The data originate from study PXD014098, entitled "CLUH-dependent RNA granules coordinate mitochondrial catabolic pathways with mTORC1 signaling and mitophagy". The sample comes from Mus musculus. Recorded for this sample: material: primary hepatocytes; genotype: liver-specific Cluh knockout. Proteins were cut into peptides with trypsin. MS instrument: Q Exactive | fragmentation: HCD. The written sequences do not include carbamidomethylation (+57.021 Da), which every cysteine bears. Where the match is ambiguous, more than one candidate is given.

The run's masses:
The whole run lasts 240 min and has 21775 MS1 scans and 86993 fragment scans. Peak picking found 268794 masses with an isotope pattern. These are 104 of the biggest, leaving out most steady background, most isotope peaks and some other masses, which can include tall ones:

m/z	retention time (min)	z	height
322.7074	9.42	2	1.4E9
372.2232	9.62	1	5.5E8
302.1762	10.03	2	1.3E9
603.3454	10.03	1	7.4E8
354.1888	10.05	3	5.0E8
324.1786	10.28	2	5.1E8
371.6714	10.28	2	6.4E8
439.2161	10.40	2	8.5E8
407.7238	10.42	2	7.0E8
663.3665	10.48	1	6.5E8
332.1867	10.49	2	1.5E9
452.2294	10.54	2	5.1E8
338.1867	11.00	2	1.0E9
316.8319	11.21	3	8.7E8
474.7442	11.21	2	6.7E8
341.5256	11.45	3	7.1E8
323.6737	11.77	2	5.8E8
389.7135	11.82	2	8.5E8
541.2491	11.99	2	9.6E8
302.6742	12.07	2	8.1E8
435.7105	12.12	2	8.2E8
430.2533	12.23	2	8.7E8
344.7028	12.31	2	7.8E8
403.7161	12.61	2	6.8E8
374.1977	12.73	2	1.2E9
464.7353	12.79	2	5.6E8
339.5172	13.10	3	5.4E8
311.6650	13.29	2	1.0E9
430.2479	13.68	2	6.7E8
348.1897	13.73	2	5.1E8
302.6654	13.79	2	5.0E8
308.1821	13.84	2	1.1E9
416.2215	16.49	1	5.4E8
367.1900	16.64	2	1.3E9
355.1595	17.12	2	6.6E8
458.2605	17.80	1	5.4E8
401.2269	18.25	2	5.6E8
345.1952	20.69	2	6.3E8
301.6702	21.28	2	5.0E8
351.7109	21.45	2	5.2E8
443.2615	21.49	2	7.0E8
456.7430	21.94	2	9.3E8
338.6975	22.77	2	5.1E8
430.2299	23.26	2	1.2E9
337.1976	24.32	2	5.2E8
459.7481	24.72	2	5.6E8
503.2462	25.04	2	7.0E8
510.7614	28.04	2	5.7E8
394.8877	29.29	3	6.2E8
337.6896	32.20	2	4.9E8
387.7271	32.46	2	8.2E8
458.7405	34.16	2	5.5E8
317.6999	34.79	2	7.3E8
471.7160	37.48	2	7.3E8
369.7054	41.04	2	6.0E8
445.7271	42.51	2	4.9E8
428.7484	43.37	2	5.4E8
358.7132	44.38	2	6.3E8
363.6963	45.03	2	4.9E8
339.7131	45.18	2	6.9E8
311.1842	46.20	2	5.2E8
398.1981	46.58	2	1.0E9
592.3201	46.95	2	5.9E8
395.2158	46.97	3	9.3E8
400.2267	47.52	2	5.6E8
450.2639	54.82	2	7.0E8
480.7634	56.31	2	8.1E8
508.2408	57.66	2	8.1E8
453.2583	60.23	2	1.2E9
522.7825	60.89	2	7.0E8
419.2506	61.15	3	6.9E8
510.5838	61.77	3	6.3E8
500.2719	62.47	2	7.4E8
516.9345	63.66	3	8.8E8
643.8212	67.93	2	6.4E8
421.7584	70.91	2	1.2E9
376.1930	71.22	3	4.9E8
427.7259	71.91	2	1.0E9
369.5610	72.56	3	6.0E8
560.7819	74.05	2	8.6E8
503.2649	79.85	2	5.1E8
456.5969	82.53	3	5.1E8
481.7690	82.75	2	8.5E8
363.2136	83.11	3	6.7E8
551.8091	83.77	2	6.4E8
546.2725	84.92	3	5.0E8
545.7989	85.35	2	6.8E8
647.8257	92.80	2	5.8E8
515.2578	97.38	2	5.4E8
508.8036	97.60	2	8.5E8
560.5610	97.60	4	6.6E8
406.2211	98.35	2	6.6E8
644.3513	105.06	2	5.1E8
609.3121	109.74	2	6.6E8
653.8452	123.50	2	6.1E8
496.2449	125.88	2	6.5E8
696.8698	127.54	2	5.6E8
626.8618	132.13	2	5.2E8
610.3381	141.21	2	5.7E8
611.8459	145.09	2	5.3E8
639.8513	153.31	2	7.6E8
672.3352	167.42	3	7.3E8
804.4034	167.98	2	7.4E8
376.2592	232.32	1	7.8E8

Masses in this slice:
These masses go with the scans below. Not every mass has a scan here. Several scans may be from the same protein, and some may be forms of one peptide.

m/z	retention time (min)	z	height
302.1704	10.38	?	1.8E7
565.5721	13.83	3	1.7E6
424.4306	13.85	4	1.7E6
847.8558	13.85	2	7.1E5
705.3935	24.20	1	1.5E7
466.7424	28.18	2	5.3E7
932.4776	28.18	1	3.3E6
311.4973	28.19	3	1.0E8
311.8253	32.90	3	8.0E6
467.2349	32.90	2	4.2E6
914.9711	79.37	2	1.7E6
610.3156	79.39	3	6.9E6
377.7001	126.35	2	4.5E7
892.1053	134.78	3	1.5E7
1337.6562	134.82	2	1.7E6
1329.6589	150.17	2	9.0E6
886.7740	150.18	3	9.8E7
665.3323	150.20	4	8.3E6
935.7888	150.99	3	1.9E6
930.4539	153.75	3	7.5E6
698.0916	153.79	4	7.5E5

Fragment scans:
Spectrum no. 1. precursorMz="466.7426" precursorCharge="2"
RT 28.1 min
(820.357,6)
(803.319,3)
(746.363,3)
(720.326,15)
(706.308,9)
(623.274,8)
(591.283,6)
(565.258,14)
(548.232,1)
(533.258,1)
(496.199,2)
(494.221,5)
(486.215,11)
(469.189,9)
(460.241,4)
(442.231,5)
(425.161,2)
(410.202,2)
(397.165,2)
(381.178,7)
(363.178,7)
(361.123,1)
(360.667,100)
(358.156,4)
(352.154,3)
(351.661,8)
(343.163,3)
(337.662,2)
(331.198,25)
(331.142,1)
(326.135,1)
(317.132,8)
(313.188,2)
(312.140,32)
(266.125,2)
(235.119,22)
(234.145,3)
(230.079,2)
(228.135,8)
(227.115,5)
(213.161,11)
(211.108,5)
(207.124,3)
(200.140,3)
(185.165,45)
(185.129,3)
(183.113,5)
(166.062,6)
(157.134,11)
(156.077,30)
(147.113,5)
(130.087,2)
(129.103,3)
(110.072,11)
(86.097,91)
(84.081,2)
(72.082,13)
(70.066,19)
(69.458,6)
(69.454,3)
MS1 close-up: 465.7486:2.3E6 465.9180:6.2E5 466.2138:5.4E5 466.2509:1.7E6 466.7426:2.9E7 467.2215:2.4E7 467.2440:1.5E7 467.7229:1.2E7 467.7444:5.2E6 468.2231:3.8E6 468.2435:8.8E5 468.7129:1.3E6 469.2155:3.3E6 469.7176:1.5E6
Peptide: LVPHQMAH
P(correct): 99%
From: Cytochrome c oxidase subunit 5B, mitochondrial (Cox5b, P19536)
Annotated peaks:
- y1, 156.077
- y2, 227.115
- y3, 358.156
- y4, 486.215
- y5, 623.274
- y5²⁺, 312.140
- y6, 720.326
- y6²⁺, 360.667
- y7²⁺, 410.202
- b2, 213.161
- y4-NH3, 469.189
- y6-NH3²⁺, 352.154
- a2, 185.165
- int(PH-CO), 207.124
- int(PH), 235.119
- int(HQ), 266.125
- int(QMA), 331.142
- int(PHQ), 363.178
- int(HQM), 397.165
- int(PHQM), 494.221
- int(PHQMA), 565.258
- P immonium, 70.066
- V immonium, 72.082
- L/I immonium, 86.097
- H immonium, 110.072

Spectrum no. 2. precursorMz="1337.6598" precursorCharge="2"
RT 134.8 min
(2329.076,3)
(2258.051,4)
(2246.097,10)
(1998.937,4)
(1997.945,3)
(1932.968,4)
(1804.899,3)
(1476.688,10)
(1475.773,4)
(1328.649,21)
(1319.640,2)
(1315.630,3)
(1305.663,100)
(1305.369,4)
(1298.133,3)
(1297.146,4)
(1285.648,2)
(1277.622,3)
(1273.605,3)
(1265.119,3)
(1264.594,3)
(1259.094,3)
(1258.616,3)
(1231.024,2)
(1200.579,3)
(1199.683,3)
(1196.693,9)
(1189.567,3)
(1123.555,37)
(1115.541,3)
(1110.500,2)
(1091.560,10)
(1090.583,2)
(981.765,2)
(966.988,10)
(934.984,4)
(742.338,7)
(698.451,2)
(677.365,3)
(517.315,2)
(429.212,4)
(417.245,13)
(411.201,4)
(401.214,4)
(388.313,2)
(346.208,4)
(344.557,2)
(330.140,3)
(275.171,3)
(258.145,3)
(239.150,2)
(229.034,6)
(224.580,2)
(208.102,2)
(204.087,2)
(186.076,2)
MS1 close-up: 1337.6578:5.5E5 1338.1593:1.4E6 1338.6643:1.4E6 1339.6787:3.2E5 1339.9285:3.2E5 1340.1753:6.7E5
Peptide: ASGGGVPTDEEQATGLEREIM(+15.99)IAAQK
P(correct): 90%
From: Cytochrome c oxidase subunit 5B, mitochondrial (Cox5b, P19536)
Annotated peaks:
- y2, 275.171
- y3, 346.208
- y4, 417.245
- y6, 677.365
- y13, 1475.773
- y17, 1932.968
- y17²⁺, 966.988
- y20, 2246.097
- y20²⁺, 1123.555
- y24²⁺, 1258.616
- b5, 330.140
- b6, 429.212
- b9, 742.338
- b20, 1997.945
- b22, 2258.051
- b23, 2329.076
- b24²⁺, 1200.579
- b25²⁺, 1264.594
- y2-NH3, 258.145
- y17-CH4SO²⁺, 934.984
- y20-CH4SO²⁺, 1091.560
- b6-H2O, 411.201
- a6, 401.214
- precursor-H2O²⁺, 1328.649
- b20 iso1, 1998.937

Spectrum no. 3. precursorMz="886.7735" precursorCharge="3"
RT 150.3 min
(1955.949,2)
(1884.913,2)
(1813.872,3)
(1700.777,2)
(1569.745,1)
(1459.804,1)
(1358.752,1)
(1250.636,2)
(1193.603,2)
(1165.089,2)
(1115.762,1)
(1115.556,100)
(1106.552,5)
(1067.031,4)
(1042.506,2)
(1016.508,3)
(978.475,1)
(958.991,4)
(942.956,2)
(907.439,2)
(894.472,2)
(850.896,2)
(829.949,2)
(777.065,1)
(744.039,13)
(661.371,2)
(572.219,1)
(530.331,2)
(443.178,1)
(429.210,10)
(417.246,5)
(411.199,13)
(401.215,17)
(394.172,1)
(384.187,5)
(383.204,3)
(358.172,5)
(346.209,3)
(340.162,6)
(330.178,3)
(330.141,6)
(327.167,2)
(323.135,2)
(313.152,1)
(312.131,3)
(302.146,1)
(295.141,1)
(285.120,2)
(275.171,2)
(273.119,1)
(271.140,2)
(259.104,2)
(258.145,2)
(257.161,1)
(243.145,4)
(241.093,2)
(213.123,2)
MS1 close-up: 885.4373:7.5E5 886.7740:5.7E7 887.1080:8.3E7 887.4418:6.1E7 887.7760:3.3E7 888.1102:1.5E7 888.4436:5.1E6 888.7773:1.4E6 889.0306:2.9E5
Compared with scan 2, this peptide measures about 16.01 Da lighter. Shared peaks include that scan's b5, b6, y2, y3 and y4. Shifted by that mass, divided by the ion's charge: scan 2's y6 to 661.371, y17²⁺ to 958.991, y20²⁺ to 1115.556.
Peptide: ASGGGVPTDEEQATGLEREIMIAAQK
P(correct): 99%
From: Cytochrome c oxidase subunit 5B, mitochondrial (Cox5b, P19536)
Annotated peaks:
- y2, 275.171
- y3, 346.209
- y4, 417.246
- y5, 530.331
- y6, 661.371
- y12, 1358.752
- y13, 1459.804
- y15²⁺, 829.949
- y16²⁺, 894.472
- y17²⁺, 958.991
- y18²⁺, 1016.508
- y19²⁺, 1067.031
- y20²⁺, 1115.556
- y21²⁺, 1165.089
- y22²⁺, 1193.603
- b4, 273.119
- b5, 330.141
- b6, 429.210
- y2-H2O, 257.161
- y2-NH3, 258.145
- y20-H2O²⁺, 1106.552
- b5-H2O, 312.131
- b6-H2O, 411.199
- a5, 302.146
- a6, 401.215
- int(SGGG), 259.104
- int(AAQ), 271.140
- int(QATG), 358.172
- int(PTDE), 443.178
- int(PTDEE), 572.219

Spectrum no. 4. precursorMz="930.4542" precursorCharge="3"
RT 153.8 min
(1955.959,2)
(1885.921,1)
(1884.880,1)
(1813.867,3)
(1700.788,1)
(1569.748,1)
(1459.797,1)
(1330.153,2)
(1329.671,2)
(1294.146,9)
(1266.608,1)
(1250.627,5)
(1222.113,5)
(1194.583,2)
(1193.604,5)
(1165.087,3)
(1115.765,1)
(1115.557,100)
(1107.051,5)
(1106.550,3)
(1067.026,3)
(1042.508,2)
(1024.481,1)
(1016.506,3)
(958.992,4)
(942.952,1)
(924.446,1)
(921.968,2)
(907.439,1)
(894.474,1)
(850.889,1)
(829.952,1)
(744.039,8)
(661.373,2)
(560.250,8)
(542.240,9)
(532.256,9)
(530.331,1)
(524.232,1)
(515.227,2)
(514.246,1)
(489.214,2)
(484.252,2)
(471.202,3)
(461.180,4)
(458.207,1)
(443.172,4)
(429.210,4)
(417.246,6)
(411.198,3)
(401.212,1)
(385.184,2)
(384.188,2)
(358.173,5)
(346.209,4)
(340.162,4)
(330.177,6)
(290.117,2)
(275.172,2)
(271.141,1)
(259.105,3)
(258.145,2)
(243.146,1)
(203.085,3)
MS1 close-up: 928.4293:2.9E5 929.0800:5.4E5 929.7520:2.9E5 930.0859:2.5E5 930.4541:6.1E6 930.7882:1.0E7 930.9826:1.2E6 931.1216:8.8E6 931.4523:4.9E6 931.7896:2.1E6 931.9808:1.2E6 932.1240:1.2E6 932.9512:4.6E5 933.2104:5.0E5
Compared with scan 3, the neutral mass is about 131.04 Da heavier. Shared peaks include that scan's y15²⁺, y16²⁺, y17²⁺, y18²⁺, y19²⁺, y20²⁺, y21²⁺ and y22²⁺. Shifted by that mass: scan 3's b5 to 461.180 (b6 here), b6 to 560.250 (b7 here).
Peptide: MASGGGVPTDEEQATGLEREIMIAAQK
P(correct): 99%
From: Cytochrome c oxidase subunit 5B, mitochondrial (Cox5b, P19536)
Annotated peaks:
- y2, 275.172
- y3, 346.209
- y4, 417.246
- y5, 530.331
- y6, 661.373
- y13, 1459.797
- y15²⁺, 829.952
- y16²⁺, 894.474
- y17²⁺, 958.992
- y18²⁺, 1016.506
- y19²⁺, 1067.026
- y20²⁺, 1115.557
- y21²⁺, 1165.087
- y22²⁺, 1193.604
- y23²⁺, 1222.113
- y24²⁺, 1250.627
- y25²⁺, 1294.146
- b2, 203.085
- b3, 290.117
- b6, 461.180
- b7, 560.250
- y2-NH3, 258.145
- y20-H2O²⁺, 1106.550
- y20-NH3²⁺, 1107.051
- b6-H2O, 443.172
- b7-H2O, 542.240
- a7, 532.256
- precursor-H2O³⁺, 924.446
- int(SGGG), 259.105
- int(AAQ), 271.141
- int(QATG), 358.173

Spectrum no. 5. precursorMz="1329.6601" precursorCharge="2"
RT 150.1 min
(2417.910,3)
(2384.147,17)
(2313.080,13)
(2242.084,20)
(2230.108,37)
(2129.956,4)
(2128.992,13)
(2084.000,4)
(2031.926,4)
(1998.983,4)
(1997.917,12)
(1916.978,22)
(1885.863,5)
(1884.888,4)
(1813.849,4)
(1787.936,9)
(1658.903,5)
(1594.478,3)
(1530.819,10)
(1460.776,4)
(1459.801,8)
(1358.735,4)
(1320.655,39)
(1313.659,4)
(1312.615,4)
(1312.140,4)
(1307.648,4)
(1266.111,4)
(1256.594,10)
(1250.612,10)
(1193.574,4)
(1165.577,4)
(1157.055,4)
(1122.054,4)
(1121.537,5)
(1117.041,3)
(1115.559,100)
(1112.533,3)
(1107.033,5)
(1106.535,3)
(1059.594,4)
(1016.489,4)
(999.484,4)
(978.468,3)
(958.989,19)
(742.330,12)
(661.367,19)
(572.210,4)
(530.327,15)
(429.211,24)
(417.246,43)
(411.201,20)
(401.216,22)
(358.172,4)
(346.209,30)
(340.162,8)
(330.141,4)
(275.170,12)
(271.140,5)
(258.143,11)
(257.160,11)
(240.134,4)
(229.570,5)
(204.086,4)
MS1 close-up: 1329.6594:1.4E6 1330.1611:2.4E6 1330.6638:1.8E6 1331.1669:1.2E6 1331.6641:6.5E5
Same neutral mass as scan 3, at another charge and at about the same time. Recurring here: scan 3's y4, y5, y6, y12, y13, y17²⁺, y18²⁺ and y20²⁺.
Peptide: ASGGGVPTDEEQATGLEREIMIAAQK
P(correct): 99%
From: Cytochrome c oxidase subunit 5B, mitochondrial (Cox5b, P19536)
Annotated peaks:
- y2, 275.170
- y3, 346.209
- y4, 417.246
- y5, 530.327
- y6, 661.367
- y9, 1059.594
- y12, 1358.735
- y13, 1459.801
- y14, 1530.819
- y15, 1658.903
- y16, 1787.936
- y17, 1916.978
- y17²⁺, 958.989
- y18²⁺, 1016.489
- y20, 2230.108
- y20²⁺, 1115.559
- y24²⁺, 1250.612
- b5, 330.141
- b6, 429.211
- b9, 742.330
- b19, 1884.888
- b20, 1997.917
- b20²⁺, 999.484
- b21, 2128.992
- b22, 2242.084
- b22²⁺, 1121.537
- b23, 2313.080
- b23²⁺, 1157.055
- b24, 2384.147
- b25²⁺, 1256.594
- y2-H2O, 257.160
- y2-NH3, 258.143
- y20-H2O²⁺, 1106.535
- y20-NH3²⁺, 1107.033
- b6-H2O, 411.201
- b22-H2O²⁺, 1112.533
- a6, 401.216
- precursor-H2O²⁺, 1320.655
- int(AAQ), 271.140
- int(QATG), 358.172

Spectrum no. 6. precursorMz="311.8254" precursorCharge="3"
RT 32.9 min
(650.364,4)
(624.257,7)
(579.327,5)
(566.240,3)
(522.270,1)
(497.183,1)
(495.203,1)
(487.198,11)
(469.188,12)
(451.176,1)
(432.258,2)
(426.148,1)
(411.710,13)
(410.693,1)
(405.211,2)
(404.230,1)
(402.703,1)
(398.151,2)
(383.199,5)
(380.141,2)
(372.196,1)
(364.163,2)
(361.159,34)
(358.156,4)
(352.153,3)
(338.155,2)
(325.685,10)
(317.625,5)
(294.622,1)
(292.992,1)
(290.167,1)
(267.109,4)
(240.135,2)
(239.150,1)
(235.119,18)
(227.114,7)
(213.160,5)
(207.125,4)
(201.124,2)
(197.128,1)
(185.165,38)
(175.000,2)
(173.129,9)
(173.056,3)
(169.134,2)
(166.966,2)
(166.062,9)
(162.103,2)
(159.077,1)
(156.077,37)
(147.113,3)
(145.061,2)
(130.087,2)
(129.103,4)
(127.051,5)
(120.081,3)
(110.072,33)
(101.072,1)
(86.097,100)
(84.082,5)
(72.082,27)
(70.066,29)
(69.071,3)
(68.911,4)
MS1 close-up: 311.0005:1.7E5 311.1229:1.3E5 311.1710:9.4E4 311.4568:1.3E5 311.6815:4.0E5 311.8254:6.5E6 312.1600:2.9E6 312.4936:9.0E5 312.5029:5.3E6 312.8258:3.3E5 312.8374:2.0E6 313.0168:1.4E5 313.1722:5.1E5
Relative to scan 1, this peptide measures about 0.98 Da heavier. Recurring here: scan 1's b2, y1, y2 and y3. Moved by the same mass, divided by the ion's charge: that scan's y4 to 487.198, y5 to 624.257, y6²⁺ to 361.159, y7²⁺ to 410.693.
Peptide: LVPHQ(+0.98)MAH
P(correct): 99%
From: Cytochrome c oxidase subunit 5B, mitochondrial (Cox5b, P19536)
Annotated peaks:
- y1, 156.077
- y2, 227.114
- y3, 358.156
- y4, 487.198
- y5, 624.257
- y6²⁺, 361.159
- y7²⁺, 410.693
- b2, 213.160
- y4-H2O, 469.188
- a2, 185.165
- int(VP-CO), 169.134
- int(VP), 197.128
- int(PH-CO), 207.125
- int(PH), 235.119
- int(HQ(+0.98)), 267.109
- int(PHQ(+0.98)), 364.163
- int(HQ(+0.98)M), 398.151
- int(PHQ(+0.98)M), 495.203
- int(PHQ(+0.98)MA), 566.240
- P immonium, 70.066
- V immonium, 72.082
- L/I immonium, 86.097
- H immonium, 110.072

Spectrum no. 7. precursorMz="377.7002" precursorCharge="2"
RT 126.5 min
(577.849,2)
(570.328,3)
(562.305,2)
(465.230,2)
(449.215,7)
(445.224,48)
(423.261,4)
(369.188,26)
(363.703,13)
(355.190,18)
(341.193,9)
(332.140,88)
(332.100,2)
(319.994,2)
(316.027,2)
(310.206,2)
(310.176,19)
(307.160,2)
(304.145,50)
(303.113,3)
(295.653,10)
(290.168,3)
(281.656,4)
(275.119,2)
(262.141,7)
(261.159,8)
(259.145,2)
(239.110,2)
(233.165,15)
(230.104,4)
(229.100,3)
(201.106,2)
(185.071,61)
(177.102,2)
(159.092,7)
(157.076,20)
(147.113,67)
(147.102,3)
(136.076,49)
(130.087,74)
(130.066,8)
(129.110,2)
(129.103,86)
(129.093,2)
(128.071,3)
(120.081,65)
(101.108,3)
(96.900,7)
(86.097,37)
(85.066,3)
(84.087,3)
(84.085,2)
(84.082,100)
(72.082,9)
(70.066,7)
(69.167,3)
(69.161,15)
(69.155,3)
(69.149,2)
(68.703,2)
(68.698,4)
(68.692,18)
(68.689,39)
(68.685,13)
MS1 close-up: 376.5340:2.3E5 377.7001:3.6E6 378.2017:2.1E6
Peptide: unidentified

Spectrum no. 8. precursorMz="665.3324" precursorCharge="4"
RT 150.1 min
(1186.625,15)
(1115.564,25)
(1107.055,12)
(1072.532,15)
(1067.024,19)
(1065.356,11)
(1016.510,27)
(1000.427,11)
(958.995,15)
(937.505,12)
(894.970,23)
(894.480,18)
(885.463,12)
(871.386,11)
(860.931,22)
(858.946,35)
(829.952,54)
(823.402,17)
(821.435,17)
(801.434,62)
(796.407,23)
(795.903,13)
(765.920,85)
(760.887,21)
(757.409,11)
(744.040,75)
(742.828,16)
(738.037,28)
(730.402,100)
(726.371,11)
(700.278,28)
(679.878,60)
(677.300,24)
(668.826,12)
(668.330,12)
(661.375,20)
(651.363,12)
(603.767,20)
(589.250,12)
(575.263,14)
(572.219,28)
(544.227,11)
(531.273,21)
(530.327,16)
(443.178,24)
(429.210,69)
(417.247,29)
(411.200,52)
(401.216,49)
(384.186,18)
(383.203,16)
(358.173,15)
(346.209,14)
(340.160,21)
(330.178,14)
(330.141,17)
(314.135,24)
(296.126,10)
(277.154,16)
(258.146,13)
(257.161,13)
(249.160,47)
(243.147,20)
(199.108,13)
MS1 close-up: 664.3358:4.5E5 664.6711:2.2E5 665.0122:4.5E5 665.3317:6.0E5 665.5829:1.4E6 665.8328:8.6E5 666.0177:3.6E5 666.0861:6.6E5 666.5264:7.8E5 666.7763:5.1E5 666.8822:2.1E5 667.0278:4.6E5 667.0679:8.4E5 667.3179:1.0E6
Same neutral mass as scan 3, at another charge and at about the same time. Shared peaks include that scan's y5, y6, y15²⁺, y16²⁺, y17²⁺, y18²⁺, y19²⁺ and y20²⁺.
Peptide: ASGGGVPTDEEQATGLEREIMIAAQK
P(correct): 99%
From: Cytochrome c oxidase subunit 5B, mitochondrial (Cox5b, P19536)
Annotated peaks:
- y3, 346.209
- y4, 417.247
- y5, 530.327
- y6, 661.375
- y11²⁺, 651.363
- y12²⁺, 679.878
- y13²⁺, 730.402
- y14²⁺, 765.920
- y15²⁺, 829.952
- y16²⁺, 894.480
- y17²⁺, 958.995
- y18²⁺, 1016.510
- y19²⁺, 1067.024
- y20²⁺, 1115.564
- y20³⁺, 744.040
- b5, 330.141
- b6, 429.210
- b10, 871.386
- b11, 1000.427
- y2-H2O, 257.161
- y2-NH3, 258.146
- y14-NH3²⁺, 757.409
- y15-NH3²⁺, 821.435
- y16-H2O²⁺, 885.463
- y20-NH3²⁺, 1107.055
- b6-H2O, 411.200
- a6, 401.216
- int(PT), 199.108
- int(PTD-H2O), 296.126
- int(PTD), 314.135
- int(QATG), 358.173
- int(PTDE), 443.178
- int(PTDEE), 572.219
- int(PTDEEQ), 700.278

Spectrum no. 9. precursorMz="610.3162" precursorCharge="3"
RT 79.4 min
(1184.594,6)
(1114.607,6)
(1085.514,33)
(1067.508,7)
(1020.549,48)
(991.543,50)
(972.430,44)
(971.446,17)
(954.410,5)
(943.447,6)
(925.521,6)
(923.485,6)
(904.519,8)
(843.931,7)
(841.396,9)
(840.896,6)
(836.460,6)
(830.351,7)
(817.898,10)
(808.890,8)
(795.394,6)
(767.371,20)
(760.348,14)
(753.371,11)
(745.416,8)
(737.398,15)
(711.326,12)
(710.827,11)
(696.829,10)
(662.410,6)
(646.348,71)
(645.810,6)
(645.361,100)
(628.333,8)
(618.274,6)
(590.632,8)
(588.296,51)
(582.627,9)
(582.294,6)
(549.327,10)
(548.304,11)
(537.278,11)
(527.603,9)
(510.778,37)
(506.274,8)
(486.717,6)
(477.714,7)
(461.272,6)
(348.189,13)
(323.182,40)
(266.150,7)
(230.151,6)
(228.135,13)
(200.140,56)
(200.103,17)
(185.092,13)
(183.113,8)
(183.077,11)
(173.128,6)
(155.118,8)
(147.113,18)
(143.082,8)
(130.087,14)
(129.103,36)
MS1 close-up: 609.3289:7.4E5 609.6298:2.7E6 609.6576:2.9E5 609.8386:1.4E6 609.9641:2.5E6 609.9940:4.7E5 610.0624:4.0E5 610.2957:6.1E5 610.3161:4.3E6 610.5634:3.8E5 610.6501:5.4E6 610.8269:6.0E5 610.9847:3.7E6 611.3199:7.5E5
Peptide: AASGTKEDPN(+0.98)LVPSISNK
P(correct): 98%
From: Cytochrome c oxidase subunit 5B, mitochondrial (Cox5b, P19536)
Annotated peaks:
- y1, 147.113
- y3, 348.189
- y4, 461.272
- y5, 548.304
- y6, 645.361
- y6²⁺, 323.182
- y16²⁺, 843.931
- b2, 143.082
- b8, 760.348
- b10, 972.430
- b10²⁺, 486.717
- b11, 1085.514
- y1-H2O, 129.103
- y1-NH3, 130.087
- y6-NH3, 628.333
- b10-H2O, 954.410
- b10-H2O²⁺, 477.714
- b11-H2O, 1067.508

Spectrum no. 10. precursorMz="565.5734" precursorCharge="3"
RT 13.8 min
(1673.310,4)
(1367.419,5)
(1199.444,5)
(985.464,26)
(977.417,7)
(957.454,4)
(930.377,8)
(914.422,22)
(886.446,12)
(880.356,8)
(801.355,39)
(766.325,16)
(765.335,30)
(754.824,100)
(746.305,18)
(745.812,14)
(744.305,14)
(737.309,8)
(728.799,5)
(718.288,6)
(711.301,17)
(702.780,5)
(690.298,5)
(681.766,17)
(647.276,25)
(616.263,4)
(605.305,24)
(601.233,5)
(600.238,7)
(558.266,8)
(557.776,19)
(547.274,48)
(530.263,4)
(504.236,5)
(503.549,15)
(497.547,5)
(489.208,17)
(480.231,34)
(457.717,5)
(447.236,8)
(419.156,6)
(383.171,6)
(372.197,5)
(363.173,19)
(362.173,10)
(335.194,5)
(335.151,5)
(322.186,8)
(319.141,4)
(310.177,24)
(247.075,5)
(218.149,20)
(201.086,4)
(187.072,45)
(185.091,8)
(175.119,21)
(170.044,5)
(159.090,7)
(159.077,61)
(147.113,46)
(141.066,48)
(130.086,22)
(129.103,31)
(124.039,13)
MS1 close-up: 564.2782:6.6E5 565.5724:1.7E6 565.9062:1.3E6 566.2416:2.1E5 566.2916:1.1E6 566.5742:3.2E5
Peptide: GESQRCPN(+0.98)CGTHYK
P(correct): 99%
From: Cytochrome c oxidase subunit 5B, mitochondrial (Cox5b, P19536)
Annotated peaks:
- y1, 147.113
- y2, 310.177
- y3, 447.236
- y5, 605.305
- y6, 765.335
- y6²⁺, 383.171
- y7, 880.356
- y8, 977.417
- y8²⁺, 489.208
- y10²⁺, 647.276
- y11²⁺, 711.301
- y12²⁺, 754.824
- y12³⁺, 503.549
- b2, 187.072
- b5, 558.266
- b6, 718.288
- b8, 930.377
- y1-H2O, 129.103
- y1-NH3, 130.086
- y12-H2O²⁺, 745.812
- y12-NH3²⁺, 746.305
- a2, 159.077
- a6, 690.298
- int(SQR), 372.197

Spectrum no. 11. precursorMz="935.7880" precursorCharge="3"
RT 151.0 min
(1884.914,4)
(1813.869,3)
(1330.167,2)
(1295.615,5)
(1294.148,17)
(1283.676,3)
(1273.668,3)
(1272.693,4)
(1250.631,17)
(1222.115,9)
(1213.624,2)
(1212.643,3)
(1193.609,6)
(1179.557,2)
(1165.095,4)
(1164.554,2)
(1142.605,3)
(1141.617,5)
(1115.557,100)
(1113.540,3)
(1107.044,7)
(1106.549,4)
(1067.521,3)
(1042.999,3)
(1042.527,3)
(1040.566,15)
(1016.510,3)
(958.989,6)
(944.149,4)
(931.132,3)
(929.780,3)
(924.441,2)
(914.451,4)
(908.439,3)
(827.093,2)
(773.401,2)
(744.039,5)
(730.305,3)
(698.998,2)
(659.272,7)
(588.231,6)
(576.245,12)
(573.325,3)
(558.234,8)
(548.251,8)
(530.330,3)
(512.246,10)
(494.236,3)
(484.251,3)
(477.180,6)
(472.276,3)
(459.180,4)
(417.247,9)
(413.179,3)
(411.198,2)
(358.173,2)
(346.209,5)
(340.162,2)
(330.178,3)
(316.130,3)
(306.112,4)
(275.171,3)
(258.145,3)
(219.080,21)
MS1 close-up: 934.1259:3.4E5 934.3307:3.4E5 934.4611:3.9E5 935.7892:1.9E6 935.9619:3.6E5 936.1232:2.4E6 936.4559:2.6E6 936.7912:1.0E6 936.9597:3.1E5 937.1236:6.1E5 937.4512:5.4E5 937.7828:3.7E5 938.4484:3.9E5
Relative to scan 4, this peptide measures about 16.00 Da heavier. Recurring here: scan 4's y17²⁺, y18²⁺, y20²⁺, y21²⁺, y22²⁺, y23²⁺, y24²⁺ and y25²⁺. Shifted by that mass: that scan's b2 to 219.080, b3 to 306.112, b6 to 477.180, b7 to 576.245.
Peptide: M(+15.99)ASGGGVPTDEEQATGLEREIMIAAQK
P(correct): 90%
From: Cytochrome c oxidase subunit 5B, mitochondrial (Cox5b, P19536)
Annotated peaks:
- y2, 275.171
- y3, 346.209
- y4, 417.247
- y5, 530.330
- y17²⁺, 958.989
- y18²⁺, 1016.510
- y20²⁺, 1115.557
- y21²⁺, 1165.095
- y22²⁺, 1193.609
- y23²⁺, 1222.115
- y24²⁺, 1250.631
- y25²⁺, 1294.148
- b2, 219.080
- b3, 306.112
- b6, 477.180
- b7, 576.245
- y2-NH3, 258.145
- y20-H2O²⁺, 1106.549
- y20-NH3²⁺, 1107.044
- b6-CH4SO, 413.179
- b7-CH4SO, 512.246
- b7-H2O, 558.234
- a7, 548.251
- precursor-CH4SO³⁺, 914.451
- precursor-H2O³⁺, 929.780
- int(QATG), 358.173

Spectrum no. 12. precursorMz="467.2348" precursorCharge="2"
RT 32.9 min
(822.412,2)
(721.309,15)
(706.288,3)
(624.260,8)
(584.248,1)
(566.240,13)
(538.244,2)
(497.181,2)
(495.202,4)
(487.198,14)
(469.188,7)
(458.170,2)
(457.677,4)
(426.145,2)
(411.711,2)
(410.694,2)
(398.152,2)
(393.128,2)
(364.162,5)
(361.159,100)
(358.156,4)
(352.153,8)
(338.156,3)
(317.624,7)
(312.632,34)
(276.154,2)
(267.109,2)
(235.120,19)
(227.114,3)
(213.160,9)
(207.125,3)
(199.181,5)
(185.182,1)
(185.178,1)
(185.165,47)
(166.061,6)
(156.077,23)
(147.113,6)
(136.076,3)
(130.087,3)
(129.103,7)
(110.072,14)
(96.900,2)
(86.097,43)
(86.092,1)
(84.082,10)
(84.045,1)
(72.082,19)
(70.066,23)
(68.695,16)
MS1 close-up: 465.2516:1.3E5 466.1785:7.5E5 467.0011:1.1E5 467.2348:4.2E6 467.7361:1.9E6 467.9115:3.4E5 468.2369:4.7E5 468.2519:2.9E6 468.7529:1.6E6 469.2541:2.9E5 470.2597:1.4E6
The same neutral mass as scan 6, at another charge and at about the same time. Recurring here: scan 6's b2, y1, y2, y3, y4, y5, y6²⁺ and y7²⁺.
Peptide: LVPHQ(+0.98)MAH
P(correct): 99%
From: Cytochrome c oxidase subunit 5B, mitochondrial (Cox5b, P19536)
Annotated peaks:
- y1, 156.077
- y2, 227.114
- y3, 358.156
- y4, 487.198
- y5, 624.260
- y5²⁺, 312.632
- y6, 721.309
- y6²⁺, 361.159
- y7²⁺, 410.694
- b2, 213.160
- y4-H2O, 469.188
- a2, 185.165
- int(PH-CO), 207.125
- int(PH), 235.120
- int(HQ(+0.98)), 267.109
- int(PHQ(+0.98)), 364.162
- int(HQ(+0.98)M), 398.152
- int(PHQ(+0.98)M), 495.202
- int(PHQ(+0.98)MA), 566.240
- P immonium, 70.066
- V immonium, 72.082
- L/I immonium, 86.097
- H immonium, 110.072

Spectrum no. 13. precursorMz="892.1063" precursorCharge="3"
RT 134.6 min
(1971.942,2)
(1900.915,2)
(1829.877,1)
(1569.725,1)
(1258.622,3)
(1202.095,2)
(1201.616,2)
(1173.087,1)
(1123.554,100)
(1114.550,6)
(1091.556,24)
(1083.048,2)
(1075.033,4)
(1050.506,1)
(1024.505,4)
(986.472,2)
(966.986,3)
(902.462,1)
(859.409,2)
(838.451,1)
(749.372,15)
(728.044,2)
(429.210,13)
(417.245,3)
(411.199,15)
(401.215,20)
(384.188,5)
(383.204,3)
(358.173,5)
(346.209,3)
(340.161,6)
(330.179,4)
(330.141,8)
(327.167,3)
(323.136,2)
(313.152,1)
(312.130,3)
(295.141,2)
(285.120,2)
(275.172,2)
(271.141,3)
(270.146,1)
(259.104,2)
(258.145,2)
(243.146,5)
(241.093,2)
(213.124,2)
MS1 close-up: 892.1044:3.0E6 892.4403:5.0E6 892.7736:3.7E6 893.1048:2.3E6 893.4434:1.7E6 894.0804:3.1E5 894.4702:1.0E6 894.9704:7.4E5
Same neutral mass as scan 2, at another charge and at about the same time. The peaks in common include that scan's b5, b6, y2, y3, y4, y17²⁺, y20²⁺ and y24²⁺.
Peptide: ASGGGVPTDEEQATGLEREIM(+15.99)IAAQK
P(correct): 90%
From: Cytochrome c oxidase subunit 5B, mitochondrial (Cox5b, P19536)
Annotated peaks:
- y2, 275.172
- y3, 346.209
- y4, 417.245
- y16²⁺, 902.462
- y17²⁺, 966.986
- y18²⁺, 1024.505
- y19²⁺, 1075.033
- y20²⁺, 1123.554
- y21²⁺, 1173.087
- y24²⁺, 1258.622
- b5, 330.141
- b6, 429.210
- y2-NH3, 258.145
- y20-CH4SO²⁺, 1091.556
- y20-H2O²⁺, 1114.550
- b5-H2O, 312.130
- b6-H2O, 411.199
- a6, 401.215
- int(SGGG), 259.104
- int(AAQ), 271.141
- int(QATG), 358.173

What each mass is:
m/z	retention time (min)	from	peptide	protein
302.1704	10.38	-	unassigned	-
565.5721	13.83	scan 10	GESQRCPN(+0.98)CGTHYK	Cox5b
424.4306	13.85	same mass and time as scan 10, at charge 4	GESQRCPN(+0.98)CGTHYK	Cox5b
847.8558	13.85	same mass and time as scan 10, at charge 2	GESQRCPN(+0.98)CGTHYK	Cox5b
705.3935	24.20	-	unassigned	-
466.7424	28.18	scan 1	LVPHQMAH	Cox5b
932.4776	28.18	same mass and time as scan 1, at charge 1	LVPHQMAH	Cox5b
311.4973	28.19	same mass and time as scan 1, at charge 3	LVPHQMAH	Cox5b
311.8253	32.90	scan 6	LVPHQ(+0.98)MAH	Cox5b
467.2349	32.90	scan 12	LVPHQ(+0.98)MAH	Cox5b
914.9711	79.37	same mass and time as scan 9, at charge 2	AASGTKEDPN(+0.98)LVPSISNK	Cox5b
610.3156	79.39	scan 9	AASGTKEDPN(+0.98)LVPSISNK	Cox5b
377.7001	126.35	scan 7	unassigned	-
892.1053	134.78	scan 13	ASGGGVPTDEEQATGLEREIM(+15.99)IAAQK	Cox5b
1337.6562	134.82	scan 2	ASGGGVPTDEEQATGLEREIM(+15.99)IAAQK	Cox5b
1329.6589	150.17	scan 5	ASGGGVPTDEEQATGLEREIMIAAQK	Cox5b
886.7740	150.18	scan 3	ASGGGVPTDEEQATGLEREIMIAAQK	Cox5b
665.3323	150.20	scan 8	ASGGGVPTDEEQATGLEREIMIAAQK	Cox5b
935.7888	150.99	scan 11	M(+15.99)ASGGGVPTDEEQATGLEREIMIAAQK	Cox5b
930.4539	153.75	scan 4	MASGGGVPTDEEQATGLEREIMIAAQK	Cox5b
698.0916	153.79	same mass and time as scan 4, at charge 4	MASGGGVPTDEEQATGLEREIMIAAQK	Cox5b

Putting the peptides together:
- Scans 1, 2, 3, 4, 5, 6, 8, 9, 10, 11, 12 and 13: 5 peptides of Cytochrome c oxidase subunit 5B, mitochondrial (Cox5b, P19536). These scans cover residues 30-56, 68-85 and 107-128 of its 128 residues.